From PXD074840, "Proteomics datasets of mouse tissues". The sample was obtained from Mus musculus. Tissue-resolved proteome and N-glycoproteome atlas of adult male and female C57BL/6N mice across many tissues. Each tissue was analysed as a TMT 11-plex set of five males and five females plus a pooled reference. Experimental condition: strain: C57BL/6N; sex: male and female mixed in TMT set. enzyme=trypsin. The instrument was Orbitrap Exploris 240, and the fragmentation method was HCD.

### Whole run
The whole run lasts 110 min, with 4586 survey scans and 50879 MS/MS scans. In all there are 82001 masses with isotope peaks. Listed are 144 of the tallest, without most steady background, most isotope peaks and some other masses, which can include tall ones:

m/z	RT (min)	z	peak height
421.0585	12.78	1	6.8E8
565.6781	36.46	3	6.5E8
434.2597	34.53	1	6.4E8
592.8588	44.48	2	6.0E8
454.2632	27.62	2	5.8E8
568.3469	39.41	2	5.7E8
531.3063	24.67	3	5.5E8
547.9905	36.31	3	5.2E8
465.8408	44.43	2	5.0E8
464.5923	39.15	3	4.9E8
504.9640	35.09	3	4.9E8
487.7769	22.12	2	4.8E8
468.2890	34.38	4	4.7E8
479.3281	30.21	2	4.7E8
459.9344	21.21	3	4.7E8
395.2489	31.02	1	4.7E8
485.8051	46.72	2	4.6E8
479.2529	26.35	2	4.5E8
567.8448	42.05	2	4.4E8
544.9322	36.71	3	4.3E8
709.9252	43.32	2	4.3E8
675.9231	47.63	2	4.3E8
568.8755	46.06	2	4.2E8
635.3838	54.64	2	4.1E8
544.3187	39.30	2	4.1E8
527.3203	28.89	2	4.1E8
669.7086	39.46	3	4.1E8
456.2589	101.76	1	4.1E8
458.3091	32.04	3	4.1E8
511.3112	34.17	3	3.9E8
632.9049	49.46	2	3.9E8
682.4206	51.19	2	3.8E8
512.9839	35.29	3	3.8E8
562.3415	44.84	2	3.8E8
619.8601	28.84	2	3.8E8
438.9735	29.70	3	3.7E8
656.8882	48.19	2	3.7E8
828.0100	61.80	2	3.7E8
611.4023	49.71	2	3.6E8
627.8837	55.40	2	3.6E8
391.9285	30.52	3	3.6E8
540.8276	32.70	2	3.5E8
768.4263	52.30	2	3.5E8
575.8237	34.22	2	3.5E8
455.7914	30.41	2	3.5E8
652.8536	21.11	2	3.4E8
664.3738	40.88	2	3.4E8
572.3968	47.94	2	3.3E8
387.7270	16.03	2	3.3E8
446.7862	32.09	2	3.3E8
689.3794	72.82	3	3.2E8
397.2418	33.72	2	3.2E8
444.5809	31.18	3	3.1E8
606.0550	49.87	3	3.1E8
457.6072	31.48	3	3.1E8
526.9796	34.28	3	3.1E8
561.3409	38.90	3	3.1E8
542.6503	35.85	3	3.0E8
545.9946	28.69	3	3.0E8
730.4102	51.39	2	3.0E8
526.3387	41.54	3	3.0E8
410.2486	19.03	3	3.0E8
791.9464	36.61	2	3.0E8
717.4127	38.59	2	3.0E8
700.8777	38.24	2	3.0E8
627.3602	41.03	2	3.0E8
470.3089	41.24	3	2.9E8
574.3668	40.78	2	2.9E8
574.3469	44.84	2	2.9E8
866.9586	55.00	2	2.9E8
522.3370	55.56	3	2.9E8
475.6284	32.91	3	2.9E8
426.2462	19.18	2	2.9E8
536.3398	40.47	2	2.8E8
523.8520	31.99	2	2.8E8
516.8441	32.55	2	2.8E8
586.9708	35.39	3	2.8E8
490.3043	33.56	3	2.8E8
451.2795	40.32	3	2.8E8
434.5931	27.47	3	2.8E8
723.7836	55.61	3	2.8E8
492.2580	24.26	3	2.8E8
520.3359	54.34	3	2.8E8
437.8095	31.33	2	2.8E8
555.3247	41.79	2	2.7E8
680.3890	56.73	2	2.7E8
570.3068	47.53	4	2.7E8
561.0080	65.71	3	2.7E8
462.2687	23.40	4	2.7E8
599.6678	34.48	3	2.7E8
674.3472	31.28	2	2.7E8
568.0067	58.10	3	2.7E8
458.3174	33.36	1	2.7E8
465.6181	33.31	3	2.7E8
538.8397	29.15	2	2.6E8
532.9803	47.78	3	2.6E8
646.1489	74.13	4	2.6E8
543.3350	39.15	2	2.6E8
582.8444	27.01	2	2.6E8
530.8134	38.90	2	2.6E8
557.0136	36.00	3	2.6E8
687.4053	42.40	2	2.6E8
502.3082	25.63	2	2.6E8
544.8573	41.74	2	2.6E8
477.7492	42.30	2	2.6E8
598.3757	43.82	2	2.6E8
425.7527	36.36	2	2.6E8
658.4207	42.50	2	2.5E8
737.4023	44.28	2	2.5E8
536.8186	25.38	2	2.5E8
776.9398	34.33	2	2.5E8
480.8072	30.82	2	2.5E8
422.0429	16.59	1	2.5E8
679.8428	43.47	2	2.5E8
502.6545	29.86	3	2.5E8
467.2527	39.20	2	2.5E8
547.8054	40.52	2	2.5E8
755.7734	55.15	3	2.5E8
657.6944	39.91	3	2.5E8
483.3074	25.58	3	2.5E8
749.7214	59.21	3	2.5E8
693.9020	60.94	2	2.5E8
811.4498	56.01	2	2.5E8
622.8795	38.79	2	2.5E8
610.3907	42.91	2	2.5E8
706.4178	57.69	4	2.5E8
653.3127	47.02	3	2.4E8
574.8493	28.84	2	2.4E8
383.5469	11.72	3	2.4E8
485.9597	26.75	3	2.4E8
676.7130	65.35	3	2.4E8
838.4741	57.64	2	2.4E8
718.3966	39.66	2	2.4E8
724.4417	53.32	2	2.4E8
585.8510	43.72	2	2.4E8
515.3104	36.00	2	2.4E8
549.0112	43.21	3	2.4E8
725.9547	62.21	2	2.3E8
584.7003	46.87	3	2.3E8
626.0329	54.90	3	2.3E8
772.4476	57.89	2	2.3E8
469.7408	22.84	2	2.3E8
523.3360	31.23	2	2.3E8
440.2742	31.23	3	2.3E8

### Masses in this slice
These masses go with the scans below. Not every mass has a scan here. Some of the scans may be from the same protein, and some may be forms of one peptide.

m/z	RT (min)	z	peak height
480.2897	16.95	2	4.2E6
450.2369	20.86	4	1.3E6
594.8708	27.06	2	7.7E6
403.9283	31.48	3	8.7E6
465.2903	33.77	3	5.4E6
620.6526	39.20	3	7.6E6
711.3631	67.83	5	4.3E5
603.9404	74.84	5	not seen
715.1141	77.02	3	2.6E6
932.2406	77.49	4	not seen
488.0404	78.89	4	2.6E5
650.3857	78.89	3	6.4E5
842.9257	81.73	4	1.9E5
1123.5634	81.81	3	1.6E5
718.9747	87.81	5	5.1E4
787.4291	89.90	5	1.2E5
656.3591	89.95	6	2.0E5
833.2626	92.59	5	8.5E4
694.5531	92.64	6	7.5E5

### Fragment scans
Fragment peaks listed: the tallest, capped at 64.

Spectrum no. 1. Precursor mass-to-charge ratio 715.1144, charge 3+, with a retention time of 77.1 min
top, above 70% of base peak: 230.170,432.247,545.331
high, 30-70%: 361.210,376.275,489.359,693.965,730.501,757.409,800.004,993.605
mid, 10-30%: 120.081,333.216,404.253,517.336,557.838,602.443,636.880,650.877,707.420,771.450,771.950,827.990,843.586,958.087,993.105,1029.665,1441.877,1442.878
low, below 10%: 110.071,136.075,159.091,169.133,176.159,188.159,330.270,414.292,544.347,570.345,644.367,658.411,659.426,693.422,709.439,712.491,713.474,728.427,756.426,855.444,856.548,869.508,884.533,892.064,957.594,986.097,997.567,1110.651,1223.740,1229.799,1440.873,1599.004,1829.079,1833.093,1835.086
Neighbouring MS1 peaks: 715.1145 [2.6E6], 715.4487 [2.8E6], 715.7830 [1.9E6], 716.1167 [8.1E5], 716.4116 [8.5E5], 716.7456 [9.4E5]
Putative peptide: [+229.1629]-MAIPDK[+229.1629]WIQLLK[+229.1629]
Confidence: 99%
Runners-up: -
From: 1,4-alpha-glucan-branching enzyme (Gbe1, Q9D6Y9)
Annotation: Imm-W (159.091) | intact tag (230.170) | a1 (333.216) | b1 (361.210) | y1 (376.275) | a2 (404.253) | b2 (432.247) | y2 (489.359) | a3 (517.336) | internal K[+229.1629]W (544.347) | b3 (545.331) | b6(2+) (557.838) | internal PDK[+229.1629] (570.345) | y3 (602.443) | b7(2+) (650.877) | y7(2+) (693.965) | b8(2+) (707.420) | parent-NH3(3+) (709.439) | y4-H2O (712.491) | y4-NH3 (713.474) | y4 (730.501) | internal PDK[+229.1629]W (756.426) | b5 (757.409) | b9(2+) (771.450) | b9(2+) isotope (771.950) | y9(2+) (800.004) | b10(2+) (827.990) | y5 (843.586) | y10(2+) (856.548) | internal PDK[+229.1629]WI (869.508) | b11(2+) (884.533) | y11(2+) (892.064) | internal PDK[+229.1629]WIQ (997.567) | y6 (1029.665) | y9 (1599.004)

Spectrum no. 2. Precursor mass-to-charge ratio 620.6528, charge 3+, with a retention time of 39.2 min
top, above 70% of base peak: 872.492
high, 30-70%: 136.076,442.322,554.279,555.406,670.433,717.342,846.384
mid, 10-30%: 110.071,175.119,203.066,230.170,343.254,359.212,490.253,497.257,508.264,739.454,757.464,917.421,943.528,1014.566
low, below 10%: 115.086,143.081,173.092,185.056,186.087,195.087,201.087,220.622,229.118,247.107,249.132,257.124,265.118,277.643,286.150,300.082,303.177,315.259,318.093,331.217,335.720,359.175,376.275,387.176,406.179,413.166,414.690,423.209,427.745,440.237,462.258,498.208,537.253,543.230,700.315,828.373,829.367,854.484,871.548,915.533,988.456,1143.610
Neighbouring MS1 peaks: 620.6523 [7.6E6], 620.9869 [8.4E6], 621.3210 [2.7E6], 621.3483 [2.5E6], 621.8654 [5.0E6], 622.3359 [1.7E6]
Putative peptide: [+229.1629]-IVLDSDAAEYGGHQR
Confidence: 99%
Runners-up: -
From: 1,4-alpha-glucan-branching enzyme (Gbe1, Q9D6Y9)
Annotation: Imm-H (110.071) | internal AA-CO (115.086) | Imm-Y (136.076) | internal AA (143.081) | internal AE-CO (173.092) | y1 (175.119) | internal DS-H2O (185.056) | internal GH (195.087) | internal AE (201.087) | internal DS (203.066) | y3(2+) (220.622) | internal LD (229.118) | intact tag (230.170) | y4(2+) (249.132) | y5(2+) (277.643) | y2-NH3 (286.150) | internal DSD-H2O (300.082) | y2 (303.177) | a1 (315.259) | internal DSD (318.093) | b1 (343.254) | y6(2+) (359.175) | y7-H2O(2+) (414.690) | y3-NH3 (423.209) | y3 (440.237) | b2 (442.322) | y4 (497.257) | y5-NH3 (537.253) | y5 (554.279) | b3 (555.406) | b4 (670.433) | y6-NH3 (700.315) | y6 (717.342) | b5-H2O (739.454) | b5 (757.464) | y7-H2O (828.373) | y7 (846.384) | b6-H2O (854.484) | b6 (872.492) | a7 (915.533) | y8 (917.421) | b7 (943.528) | y9 (988.456) | b8 (1014.566) | b9 (1143.610)

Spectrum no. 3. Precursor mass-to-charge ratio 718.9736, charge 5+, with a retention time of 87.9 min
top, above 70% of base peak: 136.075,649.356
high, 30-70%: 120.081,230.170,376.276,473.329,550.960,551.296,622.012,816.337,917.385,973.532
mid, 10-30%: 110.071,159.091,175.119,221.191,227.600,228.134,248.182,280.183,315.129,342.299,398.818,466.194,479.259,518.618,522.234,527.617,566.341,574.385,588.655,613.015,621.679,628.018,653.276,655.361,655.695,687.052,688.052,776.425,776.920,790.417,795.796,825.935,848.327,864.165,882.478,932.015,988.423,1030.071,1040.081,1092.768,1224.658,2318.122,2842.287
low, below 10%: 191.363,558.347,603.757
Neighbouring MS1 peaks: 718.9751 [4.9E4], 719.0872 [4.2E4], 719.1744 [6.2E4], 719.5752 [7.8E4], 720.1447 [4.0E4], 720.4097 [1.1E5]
Putative peptide: [+229.1629]-HDLINQLQHNHALVTLVAENLATYMESMR
Confidence: 90%
Runners-up: -
From: Ubiquitin carboxyl-terminal hydrolase 9X (Usp9x, P70398)
Annotation: Imm-H (110.071) | Imm-Y (136.075) | y1 (175.119) | internal IN (228.134) | intact tag (230.170) | internal AEN (315.129) | y4 (522.234) | b12(3+) (550.960) | b12(3+) isotope (551.296) | b13(3+) (588.655) | b14(3+) (621.679) | b14(3+) isotope (622.012) | y5 (653.276) | b15(3+) (655.361) | b15(3+) isotope (655.695) | b11(2+) (790.417) | y6 (816.337) | b12(2+) (825.935) | b13(2+) (882.478) | y7 (917.385) | b14(2+) (932.015) | b15-H2O(2+) (973.532) | y8 (988.423) | b16-H2O(2+) (1030.071)

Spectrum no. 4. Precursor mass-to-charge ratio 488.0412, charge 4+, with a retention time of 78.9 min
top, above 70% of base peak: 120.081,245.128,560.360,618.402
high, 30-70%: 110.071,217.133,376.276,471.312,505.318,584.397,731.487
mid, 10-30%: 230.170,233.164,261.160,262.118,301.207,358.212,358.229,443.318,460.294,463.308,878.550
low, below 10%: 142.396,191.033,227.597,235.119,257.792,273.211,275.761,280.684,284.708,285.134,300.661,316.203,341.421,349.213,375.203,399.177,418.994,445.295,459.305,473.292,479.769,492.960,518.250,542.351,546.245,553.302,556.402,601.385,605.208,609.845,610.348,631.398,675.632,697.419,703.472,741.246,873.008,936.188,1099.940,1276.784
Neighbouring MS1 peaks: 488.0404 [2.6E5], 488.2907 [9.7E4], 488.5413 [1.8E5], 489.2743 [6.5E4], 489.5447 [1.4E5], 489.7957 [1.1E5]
Putative peptide: [+229.1629]-AGLLFIFNFHPSK[+229.1629]
Confidence: 99%
Runners-up: -
From: 1,4-alpha-glucan-branching enzyme (Gbe1, Q9D6Y9)
Annotation: Imm-H (110.071) | Imm-F (120.081) | intact tag (230.170) | internal LF-CO (233.164) | internal HP (235.119) | internal LF (261.160) | internal FN (262.118) | a1 (273.211) | y3(2+) (280.684) | internal FH (285.134) | b1 (301.207) | y4(2+) (349.213) | b2 (358.229) | internal IFN (375.203) | y1 (376.276) | internal NFH (399.177) | a3 (443.318) | y2-H2O (445.295) | y2 (463.308) | b3 (471.312) | y6(2+) (479.769) | y3-H2O (542.351) | internal FNFH (546.245) | y7(2+) (553.302) | a4 (556.402) | y3 (560.360) | b4 (584.397) | y8(2+) (609.845) | y4 (697.419)

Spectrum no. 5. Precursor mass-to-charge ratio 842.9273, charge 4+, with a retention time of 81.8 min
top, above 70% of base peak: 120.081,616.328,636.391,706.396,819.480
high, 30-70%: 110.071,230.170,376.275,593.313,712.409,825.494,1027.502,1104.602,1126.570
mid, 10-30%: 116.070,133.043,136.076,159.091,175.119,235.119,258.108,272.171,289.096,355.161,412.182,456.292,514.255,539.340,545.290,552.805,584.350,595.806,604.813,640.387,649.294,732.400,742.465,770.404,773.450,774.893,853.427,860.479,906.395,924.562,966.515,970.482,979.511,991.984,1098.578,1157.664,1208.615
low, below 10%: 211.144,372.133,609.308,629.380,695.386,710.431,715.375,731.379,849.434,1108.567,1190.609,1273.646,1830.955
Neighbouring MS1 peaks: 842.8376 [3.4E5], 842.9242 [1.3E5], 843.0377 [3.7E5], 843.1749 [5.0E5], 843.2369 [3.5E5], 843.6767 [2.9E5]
Putative peptide: [+229.1629]-EWAPGAEGVFLTGEFSGWNPFSHPYK[+229.1629]
Confidence: 99%
Runners-up: -
From: 1,4-alpha-glucan-branching enzyme (Gbe1, Q9D6Y9)
Annotation: Imm-H (110.071) | Imm-F (120.081) | Imm-Y (136.076) | Imm-W (159.091) | intact tag (230.170) | internal HP (235.119) | internal GAE (258.108) | internal PGAE (355.161) | y1 (376.275) | internal PGAEG (412.182) | y2 (539.340) | b2 (545.290) | y7(2+) (552.805) | b3 (616.328) | y3 (636.391) | y10(2+) (731.379) | b5 (770.404) | y4 (773.450) | y11(2+) (774.893) | y5 (860.479) | b7 (970.482) | y15(2+) (991.984) | b8 (1027.502) | a9 (1098.578) | y7 (1104.602) | b9-H2O (1108.567) | b9 (1126.570) | b10 (1273.646)
Probable co-eluting peptide: [+229.1629]-AYEIIC[+57.0215]QTMQENSGLVVTLPHEVADEQVLQQALRP/5 at m/z 842.64, with y1 (116.070) | y2 (272.171) | y4 (456.292) | y5 (584.350) | b3 (593.313) | b4 (706.396) | y6 (712.409) | b5 (819.480) | y7 (825.494) | y8 (924.562) | b6 (979.511) | b8 (1208.615)

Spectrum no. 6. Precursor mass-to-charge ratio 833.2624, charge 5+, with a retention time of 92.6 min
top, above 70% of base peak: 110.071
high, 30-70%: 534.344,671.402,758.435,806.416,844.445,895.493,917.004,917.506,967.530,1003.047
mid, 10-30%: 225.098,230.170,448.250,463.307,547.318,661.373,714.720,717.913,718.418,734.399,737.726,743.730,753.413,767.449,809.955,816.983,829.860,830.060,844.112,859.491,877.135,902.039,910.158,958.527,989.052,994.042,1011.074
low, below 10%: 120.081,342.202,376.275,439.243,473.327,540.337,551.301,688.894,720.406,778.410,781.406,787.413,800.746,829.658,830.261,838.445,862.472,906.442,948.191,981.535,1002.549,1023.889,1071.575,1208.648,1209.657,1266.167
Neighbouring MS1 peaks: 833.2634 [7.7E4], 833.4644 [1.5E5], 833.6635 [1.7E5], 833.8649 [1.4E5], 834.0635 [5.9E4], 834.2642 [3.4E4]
Putative peptide: [+229.1629]-YGTPEELK[+229.1629]ELVDTAHSMGIVVLLDVVHSHASK[+229.1629]
Confidence: 99%
Runners-up: -
From: 1,4-alpha-glucan-branching enzyme (Gbe1, Q9D6Y9)
Annotation: Imm-H (110.071) | internal HS (225.098) | intact tag (230.170) | internal ELV (342.202) | y1 (376.275) | y6-H2O(2+) (439.243) | y6(2+) (448.250) | y2 (463.307) | y3 (534.344) | y8(2+) (547.318) | b3 (551.301) | y10(2+) (661.373) | y4 (671.402) | b8(2+) (688.894) | b15(3+) (714.720) | y11(2+) (717.913) | y11(2+) isotope (718.418) | b16(3+) (743.730) | b9(2+) (753.413) | y5 (758.435) | y12(2+) (767.449) | b17(3+) (787.413) | b18(3+) (806.416) | b10(2+) (809.955) | y13(2+) (816.983) | parent-H2O(5+) (829.658) | parent-NH3(5+) (829.860) | parent-NH3(5+) isotope (830.060) | parent-NH3(5+) 2nd isotope (830.261) | b19(3+) (844.112) | b19(3+) isotope (844.445) | b11(2+) (859.491) | b20(3+) (877.135) | y6 (895.493) | y15(2+) (902.039) | b6 (906.442) | b21(3+) (910.158) | b12(2+) (917.004) | b12(2+) isotope (917.506) | b13-H2O(2+) (958.527) | b13(2+) (967.530) | b14-H2O(2+) (994.042) | b14(2+) (1003.047) | y17(2+) (1011.074) | b24(3+) (1023.889) | b15(2+) (1071.575) | y9 (1208.648) | y9 isotope (1209.657)

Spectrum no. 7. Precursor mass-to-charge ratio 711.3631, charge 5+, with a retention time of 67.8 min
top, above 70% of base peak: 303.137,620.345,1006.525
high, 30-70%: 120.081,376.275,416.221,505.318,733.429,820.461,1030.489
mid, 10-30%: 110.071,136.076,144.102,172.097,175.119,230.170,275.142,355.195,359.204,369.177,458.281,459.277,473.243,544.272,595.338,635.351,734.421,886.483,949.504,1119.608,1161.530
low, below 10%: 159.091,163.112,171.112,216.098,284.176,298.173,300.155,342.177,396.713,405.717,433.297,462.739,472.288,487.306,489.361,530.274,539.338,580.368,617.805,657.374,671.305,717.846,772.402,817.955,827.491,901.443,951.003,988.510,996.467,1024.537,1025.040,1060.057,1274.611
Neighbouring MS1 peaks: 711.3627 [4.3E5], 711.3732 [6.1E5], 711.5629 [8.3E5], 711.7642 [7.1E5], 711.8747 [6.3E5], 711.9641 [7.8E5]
Putative peptide: [+229.1629]-LDHNTNYFAEAFEHNGRPYSLLVYIPSR
Confidence: 99%
Runners-up: -
From: 1,4-alpha-glucan-branching enzyme (Gbe1, Q9D6Y9)
Annotation: Imm-H (110.071) | Imm-F (120.081) | Imm-Y (136.076) | y1 (175.119) | intact tag (230.170) | b3(2+) (298.173) | y3-NH3 (342.177) | b4(2+) (355.195) | y3 (359.204) | b5-H2O(2+) (396.713) | b5(2+) (405.717) | b2 (458.281) | b6(2+) (462.739) | y4 (472.288) | b7(2+) (544.272) | b3 (595.338) | b8(2+) (617.805) | y5 (635.351) | b10(2+) (717.846) | y6 (734.421) | y14(2+) (817.955) | y15(2+) (886.483) | y16(2+) (951.003) | y17(2+) (1024.537) | y17(2+) isotope (1025.040) | y18(2+) (1060.057)

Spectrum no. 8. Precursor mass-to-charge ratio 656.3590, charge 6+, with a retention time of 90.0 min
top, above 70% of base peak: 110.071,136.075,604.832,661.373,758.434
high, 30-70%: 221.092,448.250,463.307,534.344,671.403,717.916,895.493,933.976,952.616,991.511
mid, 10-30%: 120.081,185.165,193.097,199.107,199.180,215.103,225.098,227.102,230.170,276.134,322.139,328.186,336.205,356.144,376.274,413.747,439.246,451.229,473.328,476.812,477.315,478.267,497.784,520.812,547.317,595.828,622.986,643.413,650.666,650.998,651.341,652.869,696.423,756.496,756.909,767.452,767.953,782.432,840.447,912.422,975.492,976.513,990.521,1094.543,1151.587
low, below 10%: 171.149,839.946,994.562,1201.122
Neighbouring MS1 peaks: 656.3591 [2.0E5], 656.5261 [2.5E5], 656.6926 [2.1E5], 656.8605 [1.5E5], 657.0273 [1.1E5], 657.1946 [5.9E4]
Relative to scan 6, the neutral mass is about 229.17 Da lighter. Recurring here: scan 6's y4, y5, y6, y6(2+), y8(2+), y10(2+), y11(2+) and y12(2+). Moved by the same mass: scan 6's b3 to 322.139.
Putative peptide: YGTPEELK[+229.1629]ELVDTAHSMGIVVLLDVVHSHASK[+229.1629]
Confidence: 90%
Runners-up: -
From: 1,4-alpha-glucan-branching enzyme (Gbe1, Q9D6Y9)
Annotation: Imm-H (110.071) | Imm-Y (136.075) | a2 (193.097) | internal TP (199.107) | internal VD (215.103) | b2 (221.092) | internal HS (225.098) | internal PE (227.102) | intact tag (230.170) | b3 (322.139) | internal LVD (328.186) | y4(2+) (336.205) | internal PEE (356.144) | y1 (376.274) | y6-H2O(2+) (439.246) | y6(2+) (448.250) | internal DVVH (451.229) | y2 (463.307) | y7(2+) (497.784) | y3 (534.344) | y8(2+) (547.317) | y9-H2O(2+) (595.828) | y9(2+) (604.832) | y10(2+) (661.373) | y4 (671.403) | y11(2+) (717.916) | y5 (758.434) | y12(2+) (767.452) | y12(2+) isotope (767.953) | y6 (895.493) | b16-H2O(2+) (991.511) | y7 (994.562) | b18(2+) (1094.543)

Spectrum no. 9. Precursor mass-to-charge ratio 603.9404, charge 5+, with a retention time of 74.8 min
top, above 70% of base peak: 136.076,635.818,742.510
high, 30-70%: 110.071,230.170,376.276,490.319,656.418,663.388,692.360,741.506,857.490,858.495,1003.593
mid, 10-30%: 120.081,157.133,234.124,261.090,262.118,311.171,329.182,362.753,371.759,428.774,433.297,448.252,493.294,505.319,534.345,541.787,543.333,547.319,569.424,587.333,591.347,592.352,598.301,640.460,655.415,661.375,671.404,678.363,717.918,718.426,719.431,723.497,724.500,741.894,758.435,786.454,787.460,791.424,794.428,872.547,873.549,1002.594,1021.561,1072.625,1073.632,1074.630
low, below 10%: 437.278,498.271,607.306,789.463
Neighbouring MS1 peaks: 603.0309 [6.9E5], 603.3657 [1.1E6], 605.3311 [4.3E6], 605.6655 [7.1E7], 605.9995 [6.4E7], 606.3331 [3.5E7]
Compared with scan 8, the neutral mass is about 917.44 Da lighter. Recurring here: that scan's y1, y3, y4, y5, y6(2+), y8(2+), y10(2+) and y11(2+). Moved by the same mass, divided by the ion's charge: that scan's b18(2+) to 635.818 (b10(2+) here).
Putative peptide: [+229.1629]-ELVDTAHSMGIVVLLDVVHSHASK[+229.1629]
Confidence: 99%
Runners-up: -
From: 1,4-alpha-glucan-branching enzyme (Gbe1, Q9D6Y9)
Annotation: Imm-H (110.071) | intact tag (230.170) | y1 (376.276) | y6(2+) (448.252) | b7(2+) (498.271) | y3 (534.345) | b8(2+) (541.787) | y8(2+) (547.319) | b9-H2O(2+) (598.301) | b9(2+) (607.306) | b10(2+) (635.818) | y10(2+) (661.375) | y4 (671.404) | b11(2+) (692.360) | y11(2+) (717.918) | b12(2+) (741.894) | y5 (758.435) | b13(2+) (791.424)

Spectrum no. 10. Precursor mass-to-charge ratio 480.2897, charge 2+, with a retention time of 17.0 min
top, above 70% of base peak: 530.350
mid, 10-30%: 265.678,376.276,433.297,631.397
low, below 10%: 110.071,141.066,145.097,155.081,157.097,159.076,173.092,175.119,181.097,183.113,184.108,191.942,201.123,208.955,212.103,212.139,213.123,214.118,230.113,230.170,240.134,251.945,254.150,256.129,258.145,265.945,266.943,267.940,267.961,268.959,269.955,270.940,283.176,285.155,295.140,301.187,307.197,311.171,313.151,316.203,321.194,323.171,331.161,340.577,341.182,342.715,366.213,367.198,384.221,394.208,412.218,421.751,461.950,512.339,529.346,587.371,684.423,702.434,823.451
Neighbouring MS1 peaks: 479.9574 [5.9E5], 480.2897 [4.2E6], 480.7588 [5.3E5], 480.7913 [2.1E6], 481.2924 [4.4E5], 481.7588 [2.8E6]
Putative peptide: VGTATPGK[+229.1629]
Confidence: 99%
Runners-up: -
From: 1,4-alpha-glucan-branching enzyme (Gbe1, Q9D6Y9)
Annotation: internal GT-H2O (141.066) | internal TA-CO (145.097) | internal PG (155.081) | b2 (157.097) | internal GT (159.076) | internal TA (173.092) | internal GTA-H2O (212.103) | internal GTA (230.113) | intact tag (230.170) | b3-H2O (240.134) | internal TPG (256.129) | b3 (258.145) | y4-H2O(2+) (307.197) | b4-H2O (311.171) | y4(2+) (316.203) | internal GTAT (331.161) | y5-H2O(2+) (342.715) | y1 (376.276) | b5-H2O (412.218) | y7-H2O(2+) (421.751) | y2 (433.297) | y3-H2O (512.339) | y3 (530.350) | y4 (631.397) | y5-H2O (684.423) | y5 (702.434)

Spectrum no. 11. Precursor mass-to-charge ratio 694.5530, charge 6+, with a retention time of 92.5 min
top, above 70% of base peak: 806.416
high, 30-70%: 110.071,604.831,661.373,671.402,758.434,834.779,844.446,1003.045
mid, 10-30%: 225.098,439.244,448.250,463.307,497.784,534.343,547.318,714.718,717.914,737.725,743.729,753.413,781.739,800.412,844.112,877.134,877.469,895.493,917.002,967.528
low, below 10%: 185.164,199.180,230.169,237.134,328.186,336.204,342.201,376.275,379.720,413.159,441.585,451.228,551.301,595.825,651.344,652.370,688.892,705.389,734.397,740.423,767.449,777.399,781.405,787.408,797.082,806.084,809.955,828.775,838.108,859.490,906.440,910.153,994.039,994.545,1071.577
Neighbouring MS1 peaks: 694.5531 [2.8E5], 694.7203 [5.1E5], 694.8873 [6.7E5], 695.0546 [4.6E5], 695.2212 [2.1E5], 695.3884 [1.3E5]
Same neutral mass as scan 6, at another charge and at about the same time. Shared peaks include scan 6's y4, y5, y6, y6(2+), y8(2+), y10(2+), y11(2+) and y12(2+).
Putative peptide: [+229.1629]-YGTPEELK[+229.1629]ELVDTAHSMGIVVLLDVVHSHASK[+229.1629]
Confidence: 99%
Runners-up: -
From: 1,4-alpha-glucan-branching enzyme (Gbe1, Q9D6Y9)
Annotation: Imm-H (110.071) | internal HS (225.098) | intact tag (230.169) | internal VH (237.134) | internal LVD (328.186) | y4(2+) (336.204) | internal ELV (342.201) | y1 (376.275) | y5(2+) (379.720) | internal HSMG (413.159) | y6-H2O(2+) (439.244) | y6(2+) (448.250) | internal DVVH (451.228) | y2 (463.307) | y7(2+) (497.784) | y3 (534.343) | y8(2+) (547.318) | b3 (551.301) | y9-H2O(2+) (595.825) | y9(2+) (604.831) | y10-H2O(2+) (652.370) | y10(2+) (661.373) | y4 (671.402) | b8(2+) (688.892) | b15(3+) (714.718) | y11(2+) (717.914) | y5-H2O (740.423) | b16(3+) (743.729) | b9(2+) (753.413) | y5 (758.434) | y12(2+) (767.449) | b5 (777.399) | b17(3+) (787.408) | b18(3+) (806.416) | b10(2+) (809.955) | b19(3+) (844.112) | b19(3+) isotope (844.446) | b11(2+) (859.490) | b20(3+) (877.134) | b20(3+) isotope (877.469) | y6 (895.493) | b6 (906.440) | b21(3+) (910.153) | b12(2+) (917.002) | b13(2+) (967.528) | b14-H2O(2+) (994.039) | b14-H2O(2+) isotope (994.545) | b14(2+) (1003.045) | b15(2+) (1071.577)

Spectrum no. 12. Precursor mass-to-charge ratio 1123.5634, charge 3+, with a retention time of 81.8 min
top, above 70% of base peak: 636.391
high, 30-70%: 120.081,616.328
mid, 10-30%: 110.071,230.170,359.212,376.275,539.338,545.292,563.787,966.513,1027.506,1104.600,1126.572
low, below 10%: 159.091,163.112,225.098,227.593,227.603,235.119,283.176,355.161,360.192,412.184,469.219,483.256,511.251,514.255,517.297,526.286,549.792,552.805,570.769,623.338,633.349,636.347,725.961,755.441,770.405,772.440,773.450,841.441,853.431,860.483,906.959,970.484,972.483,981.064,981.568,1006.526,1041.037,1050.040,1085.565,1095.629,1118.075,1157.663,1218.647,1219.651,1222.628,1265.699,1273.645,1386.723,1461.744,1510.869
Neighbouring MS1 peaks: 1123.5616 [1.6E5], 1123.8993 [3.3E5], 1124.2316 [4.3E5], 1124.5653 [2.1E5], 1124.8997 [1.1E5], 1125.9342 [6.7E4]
Same neutral mass as scan 5, in a different charge state and at about the same time. Recurring here: that scan's b10, y1, y2, y3, y4, y5, y7 and y7(2+).
Putative peptide: [+229.1629]-EWAPGAEGVFLTGEFSGWNPFSHPYK[+229.1629]
Confidence: 99%
Runners-up: -
From: 1,4-alpha-glucan-branching enzyme (Gbe1, Q9D6Y9)
Annotation: Imm-H (110.071) | Imm-F (120.081) | Imm-W (159.091) | internal SH (225.098) | intact tag (230.170) | internal HP (235.119) | internal PGAE (355.161) | b1 (359.212) | y1 (376.275) | internal PGAEG (412.184) | internal PFSH (469.219) | internal PGAEGV (511.251) | a2 (517.297) | y2 (539.338) | b2 (545.292) | y7(2+) (552.805) | b3 (616.328) | y3 (636.391) | y4-H2O (755.441) | b5 (770.405) | y4 (773.450) | b6 (841.441) | y5 (860.483) | b7 (970.484) | b8 (1027.506) | y7 (1104.600) | b9 (1126.572) | y8 (1218.647) | b10 (1273.645) | b11 (1386.723) | y10 (1461.744)

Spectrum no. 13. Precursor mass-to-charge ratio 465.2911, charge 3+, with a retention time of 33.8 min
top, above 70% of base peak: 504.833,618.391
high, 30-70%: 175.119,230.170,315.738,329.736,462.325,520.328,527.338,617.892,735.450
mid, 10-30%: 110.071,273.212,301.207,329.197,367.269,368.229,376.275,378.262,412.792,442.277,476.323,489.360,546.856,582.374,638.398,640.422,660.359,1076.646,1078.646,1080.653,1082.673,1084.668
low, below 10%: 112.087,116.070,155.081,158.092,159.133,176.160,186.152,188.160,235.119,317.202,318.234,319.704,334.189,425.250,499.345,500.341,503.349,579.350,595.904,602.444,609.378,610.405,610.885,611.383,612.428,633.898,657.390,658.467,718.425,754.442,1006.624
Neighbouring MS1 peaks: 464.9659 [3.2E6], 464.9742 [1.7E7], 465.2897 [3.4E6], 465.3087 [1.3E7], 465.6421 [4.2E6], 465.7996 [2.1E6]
Putative peptide: [+229.1629]-SPLIPHGSK[+229.1629]
Confidence: 90%
Runners-up: -
From: 1,4-alpha-glucan-branching enzyme (Gbe1, Q9D6Y9)
Annotation: Imm-H (110.071) | intact tag (230.170) | b1 (317.202) | y4(2+) (329.197) | y1 (376.275) | a3 (499.345) | y3 (520.328) | b3 (527.338) | a4 (612.428) | b4 (640.422) | y4 (657.390) | y5 (754.442)

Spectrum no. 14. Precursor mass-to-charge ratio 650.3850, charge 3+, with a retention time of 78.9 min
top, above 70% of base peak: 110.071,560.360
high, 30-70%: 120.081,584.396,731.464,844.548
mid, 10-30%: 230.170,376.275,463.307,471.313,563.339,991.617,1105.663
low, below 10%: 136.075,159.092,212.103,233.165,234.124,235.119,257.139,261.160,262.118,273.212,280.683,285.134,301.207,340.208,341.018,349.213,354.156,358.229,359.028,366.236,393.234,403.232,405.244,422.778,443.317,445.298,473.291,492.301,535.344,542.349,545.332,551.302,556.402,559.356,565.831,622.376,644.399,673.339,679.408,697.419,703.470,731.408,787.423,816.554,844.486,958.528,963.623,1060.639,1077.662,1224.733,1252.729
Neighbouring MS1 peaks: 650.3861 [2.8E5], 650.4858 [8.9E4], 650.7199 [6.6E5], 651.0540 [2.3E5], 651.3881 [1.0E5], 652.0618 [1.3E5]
The same neutral mass as scan 4, in a different charge state and at about the same time. The peaks in common include scan 4's b3, b4, y1, y2, y3, y3(2+), y4 and y4(2+).
Putative peptide: [+229.1629]-AGLLFIFNFHPSK[+229.1629]
Confidence: 99%
Runners-up: -
From: 1,4-alpha-glucan-branching enzyme (Gbe1, Q9D6Y9)
Annotation: Imm-H (110.071) | Imm-F (120.081) | intact tag (230.170) | internal LF-CO (233.165) | internal FN-CO (234.124) | internal HP (235.119) | internal FH-CO (257.139) | internal LF (261.160) | internal FN (262.118) | a1 (273.212) | y3(2+) (280.683) | internal FH (285.134) | b1 (301.207) | y4-H2O(2+) (340.208) | y4(2+) (349.213) | b2 (358.229) | y1 (376.275) | a3 (443.317) | y2-H2O (445.298) | y2 (463.307) | b3 (471.313) | y3-H2O (542.349) | a4 (556.402) | y3 (560.360) | b4 (584.396) | y4-H2O (679.408) | y4 (697.419) | a5 (703.470) | y10-NH3(2+) (731.408) | b5 (731.464) | a6 (816.554) | y5 (844.486) | b6 (844.548) | y6 (958.528) | a7 (963.623) | b7 (991.617) | a8 (1077.662) | b8 (1105.663) | a9 (1224.733) | b9 (1252.729)

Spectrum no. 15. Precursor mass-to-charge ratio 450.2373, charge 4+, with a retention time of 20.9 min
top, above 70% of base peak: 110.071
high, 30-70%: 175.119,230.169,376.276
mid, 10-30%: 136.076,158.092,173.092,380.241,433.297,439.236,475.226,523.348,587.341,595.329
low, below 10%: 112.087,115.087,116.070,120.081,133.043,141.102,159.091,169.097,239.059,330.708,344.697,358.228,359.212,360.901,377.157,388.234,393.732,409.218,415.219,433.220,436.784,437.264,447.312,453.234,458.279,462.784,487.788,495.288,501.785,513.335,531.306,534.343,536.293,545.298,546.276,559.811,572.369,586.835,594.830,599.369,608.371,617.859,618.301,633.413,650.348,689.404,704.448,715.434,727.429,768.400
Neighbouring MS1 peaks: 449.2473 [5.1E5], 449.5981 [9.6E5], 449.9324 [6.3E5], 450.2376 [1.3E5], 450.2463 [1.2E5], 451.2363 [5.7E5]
Putative peptide: [+229.1629]-K[+229.1629]GN[+0.9840]NESYHYAR
Confidence: 85%
Runners-up: [+229.1629]-K[+229.1629]GNN[+0.9840]ESYHYAR (10%)
Same sequence; the site is what is uncertain.
From: 1,4-alpha-glucan-branching enzyme (Gbe1, Q9D6Y9)
Annotation for the leading candidate: Imm-H (110.071) | Imm-R-NH3 (112.087) | Imm-Y (136.076) | y1-NH3 (158.092) | y1 (175.119) | intact tag (230.169) | b3(2+) (380.241) | y3 (409.218) | b4(2+) (437.264) | b5(2+) (501.785) | b6-H2O(2+) (536.293) | b6(2+) (545.298) | y4 (546.276)

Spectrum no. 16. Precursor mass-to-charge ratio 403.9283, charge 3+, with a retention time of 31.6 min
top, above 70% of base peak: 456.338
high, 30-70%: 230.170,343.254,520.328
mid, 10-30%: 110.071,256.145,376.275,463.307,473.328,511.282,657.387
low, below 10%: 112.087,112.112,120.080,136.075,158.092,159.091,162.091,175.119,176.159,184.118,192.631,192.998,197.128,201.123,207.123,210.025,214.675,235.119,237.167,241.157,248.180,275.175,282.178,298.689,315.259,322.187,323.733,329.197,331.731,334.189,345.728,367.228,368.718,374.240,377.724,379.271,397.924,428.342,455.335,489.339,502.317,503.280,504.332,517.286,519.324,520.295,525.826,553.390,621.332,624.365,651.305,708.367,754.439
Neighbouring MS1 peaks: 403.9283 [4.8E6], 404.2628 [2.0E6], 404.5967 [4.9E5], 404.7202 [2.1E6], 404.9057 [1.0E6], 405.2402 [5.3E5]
Compared with scan 13, this peptide measures about 184.09 Da lighter. The peaks in common include scan 13's y1, y3, y4, y4(2+) and y5. Moved by the same mass: scan 13's b3 to 343.254 (b1 here), b4 to 456.338 (b2 here).
Putative peptide: [+229.1629]-LIPHGSK[+229.1629]
Confidence: 99%
Runners-up: -
From: 1,4-alpha-glucan-branching enzyme (Gbe1, Q9D6Y9)
Annotation: Imm-H (110.071) | internal PH-CO (207.123) | intact tag (230.170) | internal PH (235.119) | a1 (315.259) | y4(2+) (329.197) | b1 (343.254) | b4(2+) (345.728) | y5-H2O(2+) (368.718) | b5(2+) (374.240) | y1 (376.275) | y5(2+) (377.724) | parent-H2O(3+) (397.924) | a2 (428.342) | b2 (456.338) | y2 (463.307) | y3-H2O (502.317) | y3 (520.328) | b3 (553.390) | y4 (657.387) | y5 (754.439)

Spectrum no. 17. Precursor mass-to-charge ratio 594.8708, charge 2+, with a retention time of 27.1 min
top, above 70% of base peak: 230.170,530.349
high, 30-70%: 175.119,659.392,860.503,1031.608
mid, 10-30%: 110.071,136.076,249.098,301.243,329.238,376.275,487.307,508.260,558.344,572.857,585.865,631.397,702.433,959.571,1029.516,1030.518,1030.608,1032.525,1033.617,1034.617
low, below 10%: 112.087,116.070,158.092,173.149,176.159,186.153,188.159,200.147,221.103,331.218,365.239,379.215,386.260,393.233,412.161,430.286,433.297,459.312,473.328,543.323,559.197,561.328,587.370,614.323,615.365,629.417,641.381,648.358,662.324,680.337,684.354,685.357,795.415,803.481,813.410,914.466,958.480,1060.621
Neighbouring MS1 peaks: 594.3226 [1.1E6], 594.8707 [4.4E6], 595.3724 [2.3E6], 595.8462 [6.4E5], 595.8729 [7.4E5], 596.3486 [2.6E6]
Compared with scan 10, the neutral mass is about 229.16 Da heavier. Shared peaks include that scan's y1, y2, y3, y4 and y5. Moved by the same mass: scan 10's b2 to 386.260, b3 to 487.307.
Putative peptide: [+229.1629]-VGTATPGK[+229.1629]
Confidence: 99%
Runners-up: -
From: 1,4-alpha-glucan-branching enzyme (Gbe1, Q9D6Y9)
Annotation: intact tag (230.170) | a1 (301.243) | b1 (329.238) | y1 (376.275) | b2 (386.260) | y2 (433.297) | a3 (459.312) | b3 (487.307) | y3 (530.349) | b4 (558.344) | parent-H2O(2+) (585.865) | y4 (631.397) | b5-H2O (641.381) | b5 (659.392) | y5 (702.433) | y6 (803.481) | y7 (860.503)

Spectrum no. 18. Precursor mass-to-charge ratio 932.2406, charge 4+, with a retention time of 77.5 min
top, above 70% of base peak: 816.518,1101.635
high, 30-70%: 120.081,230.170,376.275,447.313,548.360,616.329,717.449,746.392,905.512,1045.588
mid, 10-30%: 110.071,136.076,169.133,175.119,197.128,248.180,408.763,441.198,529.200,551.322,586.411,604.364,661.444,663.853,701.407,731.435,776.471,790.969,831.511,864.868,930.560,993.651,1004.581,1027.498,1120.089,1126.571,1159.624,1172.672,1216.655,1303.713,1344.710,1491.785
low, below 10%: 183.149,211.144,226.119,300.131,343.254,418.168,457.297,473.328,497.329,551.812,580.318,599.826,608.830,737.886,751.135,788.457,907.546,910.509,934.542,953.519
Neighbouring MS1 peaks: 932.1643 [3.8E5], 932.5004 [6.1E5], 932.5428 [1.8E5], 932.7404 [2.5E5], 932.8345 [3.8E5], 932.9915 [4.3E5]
Compared with scan 5, this peptide measures about 357.25 Da heavier. Shared peaks include scan 5's b3, b8, b9 and y1. Shifted by that mass, divided by the ion's charge: scan 5's y3 to 993.651 (y4 here), y7(2+) to 731.435 (y8(2+) here), y11(2+) to 953.519 (y12(2+) here).
Putative peptide: [+229.1629]-EWAPGAEGVFLTGEFSGWNPFSHPYK[+229.1629]K[+229.1629]
Confidence: 90%
Runners-up: -
From: 1,4-alpha-glucan-branching enzyme (Gbe1, Q9D6Y9)
Annotation: Imm-H (110.071) | Imm-F (120.081) | Imm-Y (136.076) | internal APG (226.119) | intact tag (230.170) | y1 (376.275) | y4(2+) (497.329) | b3 (616.329) | y8(2+) (731.435) | y9(2+) (788.457) | y12(2+) (953.519) | y4 (993.651) | b8 (1027.498) | y15(2+) (1120.089) | b9 (1126.571)

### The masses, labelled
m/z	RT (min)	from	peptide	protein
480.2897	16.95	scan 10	VGTATPGK[+229.1629]	Gbe1
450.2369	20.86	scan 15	[+229.1629]-K[+229.1629]GN[+0.9840]NESYHYAR (site uncertain)	Gbe1
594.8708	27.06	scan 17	[+229.1629]-VGTATPGK[+229.1629]	Gbe1
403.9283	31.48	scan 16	[+229.1629]-LIPHGSK[+229.1629]	Gbe1
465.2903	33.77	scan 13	[+229.1629]-SPLIPHGSK[+229.1629]	Gbe1
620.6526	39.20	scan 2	[+229.1629]-IVLDSDAAEYGGHQR	Gbe1
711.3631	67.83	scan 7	[+229.1629]-LDHNTNYFAEAFEHNGRPYSLLVYIPSR	Gbe1
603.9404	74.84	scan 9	[+229.1629]-ELVDTAHSMGIVVLLDVVHSHASK[+229.1629]	Gbe1
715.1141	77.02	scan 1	[+229.1629]-MAIPDK[+229.1629]WIQLLK[+229.1629]	Gbe1
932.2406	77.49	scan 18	[+229.1629]-EWAPGAEGVFLTGEFSGWNPFSHPYK[+229.1629]K[+229.1629]	Gbe1
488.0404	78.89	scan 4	[+229.1629]-AGLLFIFNFHPSK[+229.1629]	Gbe1
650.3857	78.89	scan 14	[+229.1629]-AGLLFIFNFHPSK[+229.1629]	Gbe1
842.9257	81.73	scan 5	[+229.1629]-EWAPGAEGVFLTGEFSGWNPFSHPYK[+229.1629]	Gbe1
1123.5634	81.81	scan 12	[+229.1629]-EWAPGAEGVFLTGEFSGWNPFSHPYK[+229.1629]	Gbe1
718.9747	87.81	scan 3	[+229.1629]-HDLINQLQHNHALVTLVAENLATYMESMR	Usp9x
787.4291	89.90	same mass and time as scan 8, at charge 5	YGTPEELK[+229.1629]ELVDTAHSMGIVVLLDVVHSHASK[+229.1629]	Gbe1
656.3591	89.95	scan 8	YGTPEELK[+229.1629]ELVDTAHSMGIVVLLDVVHSHASK[+229.1629]	Gbe1
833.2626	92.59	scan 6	[+229.1629]-YGTPEELK[+229.1629]ELVDTAHSMGIVVLLDVVHSHASK[+229.1629]	Gbe1
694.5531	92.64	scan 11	[+229.1629]-YGTPEELK[+229.1629]ELVDTAHSMGIVVLLDVVHSHASK[+229.1629]	Gbe1

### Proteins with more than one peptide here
- Scans 1, 2, 4, 5, 6, 7, 8, 9, 10, 11, 12, 13, 14, 15, 16, 17 and 18: 12 peptides of 1,4-alpha-glucan-branching enzyme (Gbe1, Q9D6Y9). These scans cover residues 90-116, 133-141, 263-294, 437-448, 554-564, 619-631, 638-645 and 648-690 of its 702 residues.